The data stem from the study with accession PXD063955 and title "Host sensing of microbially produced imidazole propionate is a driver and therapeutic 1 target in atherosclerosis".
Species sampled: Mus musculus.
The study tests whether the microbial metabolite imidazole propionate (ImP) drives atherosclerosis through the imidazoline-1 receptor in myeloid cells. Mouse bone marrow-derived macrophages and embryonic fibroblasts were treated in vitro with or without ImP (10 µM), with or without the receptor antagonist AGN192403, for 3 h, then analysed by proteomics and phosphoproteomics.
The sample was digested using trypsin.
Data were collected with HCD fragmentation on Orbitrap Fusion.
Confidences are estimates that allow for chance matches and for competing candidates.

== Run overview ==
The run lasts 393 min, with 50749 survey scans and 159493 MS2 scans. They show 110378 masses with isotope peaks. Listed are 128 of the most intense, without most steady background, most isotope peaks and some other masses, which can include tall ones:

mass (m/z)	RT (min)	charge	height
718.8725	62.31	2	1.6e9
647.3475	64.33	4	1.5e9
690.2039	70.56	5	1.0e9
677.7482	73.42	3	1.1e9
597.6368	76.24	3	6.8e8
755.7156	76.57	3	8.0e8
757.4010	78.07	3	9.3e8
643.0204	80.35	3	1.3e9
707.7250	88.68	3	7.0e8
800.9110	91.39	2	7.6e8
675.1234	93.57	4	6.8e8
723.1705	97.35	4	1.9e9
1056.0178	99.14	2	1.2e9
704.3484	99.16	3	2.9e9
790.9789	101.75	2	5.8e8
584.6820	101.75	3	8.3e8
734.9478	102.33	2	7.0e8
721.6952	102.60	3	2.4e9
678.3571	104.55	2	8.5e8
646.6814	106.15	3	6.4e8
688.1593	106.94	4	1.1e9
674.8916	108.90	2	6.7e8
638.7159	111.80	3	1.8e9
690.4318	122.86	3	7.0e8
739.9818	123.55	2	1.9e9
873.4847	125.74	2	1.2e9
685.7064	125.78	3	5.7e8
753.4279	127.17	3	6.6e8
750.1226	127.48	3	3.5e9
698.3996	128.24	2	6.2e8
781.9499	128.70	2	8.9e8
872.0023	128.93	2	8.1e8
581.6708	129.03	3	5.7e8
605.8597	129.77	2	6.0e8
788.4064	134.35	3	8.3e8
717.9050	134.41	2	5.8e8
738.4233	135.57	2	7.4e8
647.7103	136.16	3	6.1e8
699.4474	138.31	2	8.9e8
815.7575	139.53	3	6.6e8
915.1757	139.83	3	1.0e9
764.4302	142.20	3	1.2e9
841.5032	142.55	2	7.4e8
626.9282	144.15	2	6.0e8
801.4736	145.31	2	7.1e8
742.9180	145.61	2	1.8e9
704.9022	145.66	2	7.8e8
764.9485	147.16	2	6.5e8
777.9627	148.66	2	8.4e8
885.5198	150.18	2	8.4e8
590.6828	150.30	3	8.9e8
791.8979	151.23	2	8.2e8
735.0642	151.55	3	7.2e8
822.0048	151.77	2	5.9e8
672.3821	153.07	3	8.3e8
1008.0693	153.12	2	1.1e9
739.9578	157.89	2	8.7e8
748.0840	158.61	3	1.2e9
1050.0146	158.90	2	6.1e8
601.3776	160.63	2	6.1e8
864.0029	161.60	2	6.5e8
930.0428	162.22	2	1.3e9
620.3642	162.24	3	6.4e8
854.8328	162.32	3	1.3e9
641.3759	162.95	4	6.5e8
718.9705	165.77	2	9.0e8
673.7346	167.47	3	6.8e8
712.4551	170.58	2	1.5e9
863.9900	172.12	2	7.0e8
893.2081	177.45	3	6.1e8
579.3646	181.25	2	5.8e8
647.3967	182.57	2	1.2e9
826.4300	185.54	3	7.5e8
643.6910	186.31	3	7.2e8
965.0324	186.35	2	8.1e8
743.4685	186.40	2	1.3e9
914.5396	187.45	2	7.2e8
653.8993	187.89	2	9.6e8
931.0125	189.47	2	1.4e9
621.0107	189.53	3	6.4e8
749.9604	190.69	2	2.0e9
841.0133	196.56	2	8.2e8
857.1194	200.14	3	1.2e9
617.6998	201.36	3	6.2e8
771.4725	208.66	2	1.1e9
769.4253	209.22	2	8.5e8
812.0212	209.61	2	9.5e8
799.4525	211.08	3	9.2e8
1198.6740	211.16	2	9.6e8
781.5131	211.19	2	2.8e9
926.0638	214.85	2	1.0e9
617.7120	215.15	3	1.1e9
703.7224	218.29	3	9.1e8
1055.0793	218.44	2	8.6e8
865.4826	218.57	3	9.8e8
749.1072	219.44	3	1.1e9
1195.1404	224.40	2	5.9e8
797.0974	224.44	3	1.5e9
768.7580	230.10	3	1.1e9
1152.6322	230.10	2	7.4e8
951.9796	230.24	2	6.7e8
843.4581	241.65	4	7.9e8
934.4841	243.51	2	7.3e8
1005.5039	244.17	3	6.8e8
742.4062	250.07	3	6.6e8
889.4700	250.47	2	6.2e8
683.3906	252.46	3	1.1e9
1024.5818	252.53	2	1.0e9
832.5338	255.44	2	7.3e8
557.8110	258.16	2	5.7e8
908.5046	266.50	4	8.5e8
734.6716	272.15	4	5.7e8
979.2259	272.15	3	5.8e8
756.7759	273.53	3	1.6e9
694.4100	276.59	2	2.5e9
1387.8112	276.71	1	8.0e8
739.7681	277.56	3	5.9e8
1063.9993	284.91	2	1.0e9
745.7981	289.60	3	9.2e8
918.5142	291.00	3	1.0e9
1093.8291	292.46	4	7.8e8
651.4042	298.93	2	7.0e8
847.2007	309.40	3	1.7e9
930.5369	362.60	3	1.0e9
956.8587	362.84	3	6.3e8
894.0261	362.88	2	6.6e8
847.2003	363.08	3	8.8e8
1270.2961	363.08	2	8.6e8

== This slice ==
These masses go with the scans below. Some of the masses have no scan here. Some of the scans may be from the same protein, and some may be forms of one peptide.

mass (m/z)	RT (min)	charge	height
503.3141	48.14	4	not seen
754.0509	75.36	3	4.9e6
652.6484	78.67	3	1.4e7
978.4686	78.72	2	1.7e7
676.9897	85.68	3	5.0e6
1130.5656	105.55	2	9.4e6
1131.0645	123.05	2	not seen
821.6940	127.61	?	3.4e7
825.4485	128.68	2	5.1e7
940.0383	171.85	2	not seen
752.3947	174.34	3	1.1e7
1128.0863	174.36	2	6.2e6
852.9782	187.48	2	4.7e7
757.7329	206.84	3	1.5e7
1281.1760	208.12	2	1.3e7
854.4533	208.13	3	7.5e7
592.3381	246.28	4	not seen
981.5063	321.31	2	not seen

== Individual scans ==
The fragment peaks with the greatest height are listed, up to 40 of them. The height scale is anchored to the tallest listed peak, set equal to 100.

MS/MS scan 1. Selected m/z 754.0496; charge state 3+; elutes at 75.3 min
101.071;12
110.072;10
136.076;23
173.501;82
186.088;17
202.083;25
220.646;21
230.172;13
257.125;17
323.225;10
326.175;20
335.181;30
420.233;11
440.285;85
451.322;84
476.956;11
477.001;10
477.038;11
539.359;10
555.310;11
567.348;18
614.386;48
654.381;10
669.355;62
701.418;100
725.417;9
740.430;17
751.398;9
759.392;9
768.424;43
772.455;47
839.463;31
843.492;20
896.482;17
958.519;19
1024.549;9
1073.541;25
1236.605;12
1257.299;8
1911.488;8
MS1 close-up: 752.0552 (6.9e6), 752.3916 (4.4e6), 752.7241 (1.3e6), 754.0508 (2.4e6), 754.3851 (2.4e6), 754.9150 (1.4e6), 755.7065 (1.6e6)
Best candidate: (+304.21)-NSYVAGQYDDAASYK(+304.21), probability 0.99
Protein: Glucose-6-phosphate 1-dehydrogenase X (G6pdx, Q00612)
Fragment ions:
- 451.322: y1
- 614.386: y2
- 701.418: y3
- 772.455: y4
- 843.492: y5
- 958.519: y6
- 1073.541: y7
- 1236.605: y8
- 669.355: b3
- 768.424: b4
- 839.463: b5
- 896.482: b6
- 1024.549: b7
- 751.398: b4-NH3
- 740.430: a4
- 186.088: GQ internal
- 257.125: AGQ internal
- 101.071: imm Q
- 136.076: imm Y

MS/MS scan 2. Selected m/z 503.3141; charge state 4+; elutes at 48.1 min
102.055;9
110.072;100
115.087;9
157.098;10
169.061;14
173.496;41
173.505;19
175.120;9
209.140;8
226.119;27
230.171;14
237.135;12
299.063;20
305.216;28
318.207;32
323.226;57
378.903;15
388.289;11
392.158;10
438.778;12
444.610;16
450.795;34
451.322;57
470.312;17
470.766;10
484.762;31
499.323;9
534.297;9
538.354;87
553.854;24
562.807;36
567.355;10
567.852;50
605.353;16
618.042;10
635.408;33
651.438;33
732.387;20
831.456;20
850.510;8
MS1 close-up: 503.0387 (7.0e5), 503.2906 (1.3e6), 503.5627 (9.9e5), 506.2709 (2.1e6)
Best candidate: (+304.21)-YK(+304.21)PHPQISK(+304.21), probability 0.99
Protein: Phosphatidylinositol-3-phosphatase SAC1 (Sacm1l, Q9EP69)
Fragment ions:
- 451.322: y1
- 538.354: y2
- 651.438: y3
- 438.778: y5 2+
- 450.795: b2 2+
- 499.323: b3 2+
- 567.852: b4 2+
- 378.903: b4 3+
- 226.119: PQ internal
- 110.072: imm H
- 305.216: cleaved tag

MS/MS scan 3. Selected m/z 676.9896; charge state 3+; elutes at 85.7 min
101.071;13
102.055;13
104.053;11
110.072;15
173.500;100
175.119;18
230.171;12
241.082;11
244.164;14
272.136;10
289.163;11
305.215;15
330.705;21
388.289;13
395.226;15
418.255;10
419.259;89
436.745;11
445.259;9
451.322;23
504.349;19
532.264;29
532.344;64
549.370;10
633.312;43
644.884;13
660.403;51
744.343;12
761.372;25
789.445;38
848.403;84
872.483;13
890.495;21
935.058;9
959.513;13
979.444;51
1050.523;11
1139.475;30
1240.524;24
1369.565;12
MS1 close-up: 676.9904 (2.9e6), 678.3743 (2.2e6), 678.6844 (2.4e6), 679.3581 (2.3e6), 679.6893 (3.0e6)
Best candidate: (+304.21)-NIQETC(+57.02)MSQTGWNR, probability 0.99
Protein: Glucose-6-phosphate 1-dehydrogenase X (G6pdx, Q00612)
Fragment ions:
- 175.119: y1
- 289.163: y2
- 532.264: y4
- 633.312: y5
- 761.372: y6
- 848.403: y7
- 979.444: y8
- 1139.475: y9
- 1240.524: y10
- 1369.565: y11
- 419.259: b1
- 532.344: b2
- 660.403: b3
- 789.445: b4
- 890.495: b5
- 1050.523: b6
- 272.136: y2-NH3
- 744.343: y6-NH3
- 872.483: b5-H2O
- 504.349: a2
- 101.071: imm Q
- 102.055: imm E
- 104.053: imm M
- 305.215: cleaved tag

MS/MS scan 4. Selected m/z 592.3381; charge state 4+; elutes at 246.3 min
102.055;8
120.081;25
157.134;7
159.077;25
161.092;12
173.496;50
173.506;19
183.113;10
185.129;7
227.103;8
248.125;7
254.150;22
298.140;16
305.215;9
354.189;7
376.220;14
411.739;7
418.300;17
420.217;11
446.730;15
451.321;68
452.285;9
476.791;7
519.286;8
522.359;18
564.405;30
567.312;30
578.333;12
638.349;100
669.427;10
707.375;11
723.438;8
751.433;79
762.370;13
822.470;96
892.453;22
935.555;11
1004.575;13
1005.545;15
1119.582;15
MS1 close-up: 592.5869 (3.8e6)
Best candidate: (+304.21)-LC(+57.02)EQGINPEALSSVIK(+304.21), probability 0.99
Protein: Mitotic-spindle organizing protein 1 (Mzt1, Q8BUR9)
Fragment ions:
- 451.321: y1
- 564.405: y2
- 418.300: b1
- 578.333: b2
- 707.375: b3
- 892.453: b5
- 1005.545: b6
- 1119.582: b7
- 298.140: PEA internal
- 102.055: imm E
- 305.215: cleaved tag

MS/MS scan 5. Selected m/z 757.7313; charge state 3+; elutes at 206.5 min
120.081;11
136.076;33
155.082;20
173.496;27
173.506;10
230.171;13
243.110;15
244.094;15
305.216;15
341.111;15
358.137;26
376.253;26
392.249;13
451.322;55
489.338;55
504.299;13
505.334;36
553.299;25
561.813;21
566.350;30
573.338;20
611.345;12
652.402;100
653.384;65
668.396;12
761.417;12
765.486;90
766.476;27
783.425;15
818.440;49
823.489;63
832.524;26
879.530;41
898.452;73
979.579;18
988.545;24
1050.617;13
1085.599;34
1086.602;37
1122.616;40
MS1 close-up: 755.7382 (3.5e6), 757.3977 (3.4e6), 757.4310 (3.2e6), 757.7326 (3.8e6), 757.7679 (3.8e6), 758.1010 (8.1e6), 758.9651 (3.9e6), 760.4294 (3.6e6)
Best candidate: unknown

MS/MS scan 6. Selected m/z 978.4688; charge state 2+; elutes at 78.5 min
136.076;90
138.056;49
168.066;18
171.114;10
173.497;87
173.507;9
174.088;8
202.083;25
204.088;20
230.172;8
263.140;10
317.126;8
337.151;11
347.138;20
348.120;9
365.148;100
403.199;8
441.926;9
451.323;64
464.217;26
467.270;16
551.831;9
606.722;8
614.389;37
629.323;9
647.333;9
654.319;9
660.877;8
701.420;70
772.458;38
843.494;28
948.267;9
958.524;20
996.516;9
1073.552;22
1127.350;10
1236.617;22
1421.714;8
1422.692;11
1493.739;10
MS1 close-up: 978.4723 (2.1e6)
Relative to scan 1, the neutral mass is about 304.20 Da lighter. The peaks in common include that scan's y1, y2, y3, y4, y5, y6, y7 and y8. Moved by the same mass: that scan's b3 to 365.148, b4 to 464.217.
Best candidate: NSYVAGQYDDAASYK(+304.21), probability 0.99
Protein: Glucose-6-phosphate 1-dehydrogenase X (G6pdx, Q00612)
Fragment ions:
- 451.323: y1
- 614.389: y2
- 701.420: y3
- 772.458: y4
- 843.494: y5
- 958.524: y6
- 1073.552: y7
- 1236.617: y8
- 202.083: b2
- 365.148: b3
- 464.217: b4
- 347.138: b3-H2O
- 348.120: b3-NH3
- 174.088: a2
- 337.151: a3
- 171.114: VA internal
- 263.140: YV internal
- 136.076: imm Y

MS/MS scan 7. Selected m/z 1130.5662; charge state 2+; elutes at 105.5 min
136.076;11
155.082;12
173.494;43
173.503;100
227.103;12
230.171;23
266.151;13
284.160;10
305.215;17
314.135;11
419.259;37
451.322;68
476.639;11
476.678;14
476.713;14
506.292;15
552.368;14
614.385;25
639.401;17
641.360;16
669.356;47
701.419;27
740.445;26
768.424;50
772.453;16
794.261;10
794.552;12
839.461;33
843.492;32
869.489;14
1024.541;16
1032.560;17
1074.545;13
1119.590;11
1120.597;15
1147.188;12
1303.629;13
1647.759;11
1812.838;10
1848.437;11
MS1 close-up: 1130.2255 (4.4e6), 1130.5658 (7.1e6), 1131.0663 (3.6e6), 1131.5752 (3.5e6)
The same neutral mass as scan 1, at another charge, but 30 min later. Recurring here: that scan's b4, b5, b7, y1, y2, y3, y4 and y5.
Best candidate: (+304.21)-NSYVAGQYDDAASYK(+304.21), probability 0.90
Protein: Glucose-6-phosphate 1-dehydrogenase X (G6pdx, Q00612)
Fragment ions:
- 451.322: y1
- 614.385: y2
- 701.419: y3
- 772.453: y4
- 843.492: y5
- 419.259: b1
- 506.292: b2
- 669.356: b3
- 768.424: b4
- 839.461: b5
- 1024.541: b7
- 641.360: a3
- 136.076: imm Y
- 305.215: cleaved tag

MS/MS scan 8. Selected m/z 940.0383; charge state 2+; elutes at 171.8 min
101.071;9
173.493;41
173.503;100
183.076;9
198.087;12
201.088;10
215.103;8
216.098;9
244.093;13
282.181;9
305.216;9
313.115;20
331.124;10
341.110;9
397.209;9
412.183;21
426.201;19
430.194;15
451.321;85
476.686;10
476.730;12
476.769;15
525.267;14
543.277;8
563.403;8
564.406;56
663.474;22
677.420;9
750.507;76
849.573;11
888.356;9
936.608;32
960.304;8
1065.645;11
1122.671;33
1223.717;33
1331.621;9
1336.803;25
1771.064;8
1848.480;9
Best candidate: VDQSILTGESVSVIK(+304.21), probability 0.99
Protein: Sarcoplasmic/endoplasmic reticulum calcium ATPase 2 (Atp2a2, O55143) (or a close relative)
Fragment ions:
- 451.321: y1
- 564.406: y2
- 663.474: y3
- 750.507: y4
- 849.573: y5
- 936.608: y6
- 1065.645: y7
- 1122.671: y8
- 1223.717: y9
- 1336.803: y10
- 215.103: b2
- 430.194: b4
- 543.277: b5
- 412.183: b4-H2O
- 525.267: b5-H2O
- 198.087: QS-H2O internal
- 216.098: QS internal
- 244.093: DQ internal
- 313.115: DQS-H2O internal
- 331.124: DQS internal
- 101.071: imm Q
- 305.216: cleaved tag

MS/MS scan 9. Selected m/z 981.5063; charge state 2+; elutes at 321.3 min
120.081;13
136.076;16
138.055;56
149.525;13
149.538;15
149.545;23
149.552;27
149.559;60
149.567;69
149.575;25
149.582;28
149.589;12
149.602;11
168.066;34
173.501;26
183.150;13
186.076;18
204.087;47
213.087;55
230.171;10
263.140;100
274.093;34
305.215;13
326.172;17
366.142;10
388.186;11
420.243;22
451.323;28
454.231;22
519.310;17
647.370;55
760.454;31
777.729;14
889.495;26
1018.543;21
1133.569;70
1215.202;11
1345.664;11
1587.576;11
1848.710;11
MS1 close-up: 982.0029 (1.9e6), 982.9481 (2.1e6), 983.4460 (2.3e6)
Best candidate: (+304.21)-DVQLEEDPDLQLPF, probability 0.99
Protein: Afadin (Afdn, Q9QZQ1)
Fragment ions:
- 263.140: y2
- 420.243: b1
- 519.310: b2
- 647.370: b3
- 760.454: b4
- 889.495: b5
- 1018.543: b6
- 1133.569: b7
- 326.172: PDL internal
- 454.231: PDLQ internal
- 120.081: imm F
- 305.215: cleaved tag

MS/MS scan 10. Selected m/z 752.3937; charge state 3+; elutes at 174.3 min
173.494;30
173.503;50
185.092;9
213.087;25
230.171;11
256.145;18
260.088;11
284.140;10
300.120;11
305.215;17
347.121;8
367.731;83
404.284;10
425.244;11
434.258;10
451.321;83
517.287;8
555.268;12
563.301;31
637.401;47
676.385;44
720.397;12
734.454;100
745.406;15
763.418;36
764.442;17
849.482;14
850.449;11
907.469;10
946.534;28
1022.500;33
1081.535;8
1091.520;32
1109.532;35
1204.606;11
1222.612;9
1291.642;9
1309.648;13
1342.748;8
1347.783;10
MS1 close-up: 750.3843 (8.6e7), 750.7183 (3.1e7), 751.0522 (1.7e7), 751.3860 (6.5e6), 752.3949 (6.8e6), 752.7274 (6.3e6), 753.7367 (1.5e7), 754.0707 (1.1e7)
Best candidate: (+304.21)-EELSSGDSLSPDPWK(+304.21), probability 0.99
Protein: Afadin (Afdn, Q9QZQ1)
Fragment ions:
- 451.321: y1
- 637.401: y2
- 734.454: y3
- 367.731: y3 2+
- 849.482: y4
- 425.244: y4 2+
- 946.534: y5
- 517.287: y6 2+
- 434.258: b1
- 563.301: b2
- 676.385: b3
- 763.418: b4
- 850.449: b5
- 907.469: b6
- 1022.500: b7
- 1109.532: b8
- 1222.612: b9
- 1309.648: b10
- 745.406: b4-H2O
- 1091.520: b8-H2O
- 1204.606: b9-H2O
- 1291.642: b10-H2O
- 1081.535: a8
- 185.092: SP internal
- 213.087: PD internal
- 256.145: PW-CO internal
- 260.088: SGD internal
- 284.140: PW internal
- 300.120: SPD internal
- 347.121: SSGD internal
- 305.215: cleaved tag

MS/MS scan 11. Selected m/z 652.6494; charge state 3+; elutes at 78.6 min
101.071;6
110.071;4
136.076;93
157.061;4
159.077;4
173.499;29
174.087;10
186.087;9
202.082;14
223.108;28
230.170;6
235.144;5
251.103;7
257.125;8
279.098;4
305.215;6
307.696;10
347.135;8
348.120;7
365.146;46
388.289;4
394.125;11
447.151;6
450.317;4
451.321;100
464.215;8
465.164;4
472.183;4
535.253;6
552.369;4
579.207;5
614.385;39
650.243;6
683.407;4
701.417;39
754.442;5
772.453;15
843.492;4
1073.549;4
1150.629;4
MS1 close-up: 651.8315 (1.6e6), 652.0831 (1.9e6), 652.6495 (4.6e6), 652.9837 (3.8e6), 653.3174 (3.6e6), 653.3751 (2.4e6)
The same neutral mass as scan 6, at another charge and at about the same time. Recurring here: scan 6's b3, b4, y1, y2, y3, y4, y5 and y7.
Best candidate: NSYVAGQYDDAASYK(+304.21), probability 0.99
Protein: Glucose-6-phosphate 1-dehydrogenase X (G6pdx, Q00612)
Fragment ions:
- 451.321: y1
- 614.385: y2
- 307.696: y2 2+
- 701.417: y3
- 772.453: y4
- 843.492: y5
- 1073.549: y7
- 202.082: b2
- 365.146: b3
- 464.215: b4
- 535.253: b5
- 683.407: y3-H2O
- 754.442: y4-H2O
- 347.135: b3-H2O
- 348.120: b3-NH3
- 174.087: a2
- 159.077: AS internal
- 186.087: GQ internal
- 223.108: SY-CO internal
- 251.103: SY internal
- 257.125: AGQ internal
- 279.098: YD internal
- 394.125: YDD internal
- 465.164: YDDA internal
- 101.071: imm Q
- 136.076: imm Y
- 305.215: cleaved tag

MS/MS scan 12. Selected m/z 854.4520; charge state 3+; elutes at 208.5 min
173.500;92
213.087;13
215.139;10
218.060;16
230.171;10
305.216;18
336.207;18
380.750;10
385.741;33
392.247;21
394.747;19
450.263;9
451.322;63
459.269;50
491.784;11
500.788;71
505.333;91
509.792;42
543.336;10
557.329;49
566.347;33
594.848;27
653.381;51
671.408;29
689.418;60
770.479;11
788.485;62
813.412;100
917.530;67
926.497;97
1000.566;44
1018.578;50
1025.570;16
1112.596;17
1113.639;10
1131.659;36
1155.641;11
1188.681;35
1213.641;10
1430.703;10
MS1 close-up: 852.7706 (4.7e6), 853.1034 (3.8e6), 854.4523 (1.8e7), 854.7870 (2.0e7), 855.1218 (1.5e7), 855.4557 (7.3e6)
Best candidate: (+304.21)-SLPSVETLGC(+57.02)TSVIC(+57.02)SDK(+304.21), probability 0.99
Protein: Sarcoplasmic/endoplasmic reticulum calcium ATPase 2 (Atp2a2, O55143) (or a close relative)
Fragment ions:
- 451.322: y1
- 566.347: y2
- 653.381: y3
- 813.412: y4
- 926.497: y5
- 1025.570: y6
- 1112.596: y7
- 1213.641: y8
- 1430.703: y10
- 392.247: b1
- 505.333: b2
- 689.418: b4
- 788.485: b5
- 917.530: b6
- 1018.578: b7
- 1131.659: b8
- 1188.681: b9
- 671.408: b4-H2O
- 770.479: b5-H2O
- 1000.566: b7-H2O
- 215.139: TL internal
- 218.060: GC(+57.02) internal
- 305.216: cleaved tag

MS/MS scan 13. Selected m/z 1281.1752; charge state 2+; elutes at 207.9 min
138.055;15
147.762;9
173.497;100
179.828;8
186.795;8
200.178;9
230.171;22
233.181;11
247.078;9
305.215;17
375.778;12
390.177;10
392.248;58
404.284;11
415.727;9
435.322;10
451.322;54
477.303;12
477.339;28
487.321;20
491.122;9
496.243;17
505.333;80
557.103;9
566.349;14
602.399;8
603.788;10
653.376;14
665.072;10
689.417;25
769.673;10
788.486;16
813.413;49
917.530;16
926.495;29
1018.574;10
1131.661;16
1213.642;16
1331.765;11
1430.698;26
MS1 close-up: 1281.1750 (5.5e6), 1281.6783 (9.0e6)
Same neutral mass as scan 12, in a different charge state. Shared peaks include scan 12's b8, y1, y2, y3, y4, y5, y8 and y10.
Best candidate: (+304.21)-SLPSVETLGC(+57.02)TSVIC(+57.02)SDK(+304.21), probability 0.99
Protein: Sarcoplasmic/endoplasmic reticulum calcium ATPase 2 (Atp2a2, O55143) (or a close relative)
Fragment ions:
- 451.322: y1
- 566.349: y2
- 653.376: y3
- 813.413: y4
- 926.495: y5
- 1213.642: y8
- 1430.698: y10
- 392.248: b1
- 505.333: b2
- 689.417: b4
- 788.486: b5
- 917.530: b6
- 1018.574: b7
- 1131.661: b8
- 487.321: b2-H2O
- 477.339: a2
- 305.215: cleaved tag

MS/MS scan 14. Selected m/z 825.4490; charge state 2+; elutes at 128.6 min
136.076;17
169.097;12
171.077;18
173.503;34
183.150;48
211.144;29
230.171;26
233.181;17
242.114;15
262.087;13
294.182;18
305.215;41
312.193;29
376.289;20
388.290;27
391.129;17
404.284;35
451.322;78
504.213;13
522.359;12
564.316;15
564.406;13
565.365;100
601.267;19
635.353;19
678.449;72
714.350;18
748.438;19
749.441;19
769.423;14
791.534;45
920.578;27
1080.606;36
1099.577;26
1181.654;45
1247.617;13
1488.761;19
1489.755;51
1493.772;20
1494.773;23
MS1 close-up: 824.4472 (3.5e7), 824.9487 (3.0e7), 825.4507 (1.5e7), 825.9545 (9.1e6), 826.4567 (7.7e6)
Best candidate: (+304.21)-VC(+57.02)AYWSQK(+304.21), probability 0.95
Protein: BAH and coiled-coil domain-containing protein 1 (Bahcc1, Q3UHR0)
Fragment ions:
- 451.322: y1
- 404.284: b1
- 564.316: b2
- 635.353: b3
- 376.289: a1
- 136.076: imm Y
- 305.215: cleaved tag

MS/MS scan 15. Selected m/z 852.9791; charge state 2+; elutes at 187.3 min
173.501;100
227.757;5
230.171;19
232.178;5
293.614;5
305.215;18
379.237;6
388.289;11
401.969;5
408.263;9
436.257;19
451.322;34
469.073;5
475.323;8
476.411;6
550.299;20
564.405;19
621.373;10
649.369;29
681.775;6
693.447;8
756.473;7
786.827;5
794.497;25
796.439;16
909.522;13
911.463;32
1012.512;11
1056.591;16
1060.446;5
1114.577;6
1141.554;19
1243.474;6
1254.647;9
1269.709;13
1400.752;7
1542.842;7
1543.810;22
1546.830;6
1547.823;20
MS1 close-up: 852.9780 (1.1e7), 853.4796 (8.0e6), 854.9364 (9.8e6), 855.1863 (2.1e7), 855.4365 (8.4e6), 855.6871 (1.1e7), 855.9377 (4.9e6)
Best candidate: (+304.21)-MNVFDTELK(+304.21), probability 0.99
Protein: Sarcoplasmic/endoplasmic reticulum calcium ATPase 2 (Atp2a2, O55143)
Fragment ions:
- 451.322: y1
- 564.405: y2
- 693.447: y3
- 794.497: y4
- 909.522: y5
- 1056.591: y6
- 1269.709: y8
- 436.257: b1
- 550.299: b2
- 649.369: b3
- 796.439: b4
- 911.463: b5
- 1012.512: b6
- 1141.554: b7
- 1254.647: b8
- 408.263: a1
- 621.373: a3
- 305.215: cleaved tag

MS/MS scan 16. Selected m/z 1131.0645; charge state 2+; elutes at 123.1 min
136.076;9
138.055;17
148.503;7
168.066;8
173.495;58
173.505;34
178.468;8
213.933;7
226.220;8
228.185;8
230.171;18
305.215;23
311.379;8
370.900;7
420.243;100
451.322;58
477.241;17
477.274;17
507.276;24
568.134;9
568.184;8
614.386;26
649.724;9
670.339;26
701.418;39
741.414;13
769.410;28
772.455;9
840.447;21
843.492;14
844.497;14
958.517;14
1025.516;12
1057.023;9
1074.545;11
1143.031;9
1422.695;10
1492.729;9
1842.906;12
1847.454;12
Against scan 1, the neutral mass is about 0.99 Da heavier. The peaks in common include that scan's y1, y2, y3, y4, y5 and y6. Moved by the same mass: that scan's b3 to 670.339, b4 to 769.410, b5 to 840.447, b7 to 1025.516.
Best candidate: (+304.21)-N(+0.98)SYVAGQYDDAASYK(+304.21), probability 0.99
Protein: Glucose-6-phosphate 1-dehydrogenase X (G6pdx, Q00612)
Fragment ions:
- 451.322: y1
- 614.386: y2
- 701.418: y3
- 772.455: y4
- 843.492: y5
- 958.517: y6
- 1492.729: y11
- 420.243: b1
- 507.276: b2
- 670.339: b3
- 769.410: b4
- 840.447: b5
- 1025.516: b7
- 741.414: a4
- 136.076: imm Y
- 305.215: cleaved tag
- 844.497: y5 isotope

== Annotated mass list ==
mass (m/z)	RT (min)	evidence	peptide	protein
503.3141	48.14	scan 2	(+304.21)-YK(+304.21)PHPQISK(+304.21)	Sacm1l
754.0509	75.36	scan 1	(+304.21)-NSYVAGQYDDAASYK(+304.21)	G6pdx
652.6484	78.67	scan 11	NSYVAGQYDDAASYK(+304.21)	G6pdx
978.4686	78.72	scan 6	NSYVAGQYDDAASYK(+304.21)	G6pdx
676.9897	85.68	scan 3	(+304.21)-NIQETC(+57.02)MSQTGWNR	G6pdx
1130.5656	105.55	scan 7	(+304.21)-NSYVAGQYDDAASYK(+304.21)	G6pdx
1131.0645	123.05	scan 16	(+304.21)-N(+0.98)SYVAGQYDDAASYK(+304.21)	G6pdx
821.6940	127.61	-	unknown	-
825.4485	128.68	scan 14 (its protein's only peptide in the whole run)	(+304.21)-VC(+57.02)AYWSQK(+304.21)	Bahcc1 (rests on one peptide)
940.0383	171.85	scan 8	VDQSILTGESVSVIK(+304.21)	Atp2a2 (or a close relative)
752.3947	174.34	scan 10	(+304.21)-EELSSGDSLSPDPWK(+304.21)	Afdn
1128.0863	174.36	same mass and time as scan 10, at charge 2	(+304.21)-EELSSGDSLSPDPWK(+304.21)	Afdn
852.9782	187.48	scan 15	(+304.21)-MNVFDTELK(+304.21)	Atp2a2
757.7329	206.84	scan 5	unknown	-
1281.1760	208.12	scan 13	(+304.21)-SLPSVETLGC(+57.02)TSVIC(+57.02)SDK(+304.21)	Atp2a2 (or a close relative)
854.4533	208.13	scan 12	(+304.21)-SLPSVETLGC(+57.02)TSVIC(+57.02)SDK(+304.21)	Atp2a2 (or a close relative)
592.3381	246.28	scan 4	(+304.21)-LC(+57.02)EQGINPEALSSVIK(+304.21)	Mzt1
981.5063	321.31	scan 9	(+304.21)-DVQLEEDPDLQLPF	Afdn

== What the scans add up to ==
- Scans 1, 3, 6, 7, 11 and 16: 2 peptides of Glucose-6-phosphate 1-dehydrogenase X (G6pdx, Q00612). These scans cover residues 105-119 and 153-166 of its 515 residues.
- Scans 8, 12, 13 and 15: 3 peptides of Sarcoplasmic/endoplasmic reticulum calcium ATPase 2 (Atp2a2, O55143). These scans cover residues 175-189, 335-352 and 452-460 of its 1044 residues. 2 of the peptides could also come from a close relative.
- Scans 9 and 10: 2 peptides of Afadin (Afdn, Q9QZQ1). These scans cover residues 920-933 and 1501-1515 of its 1820 residues.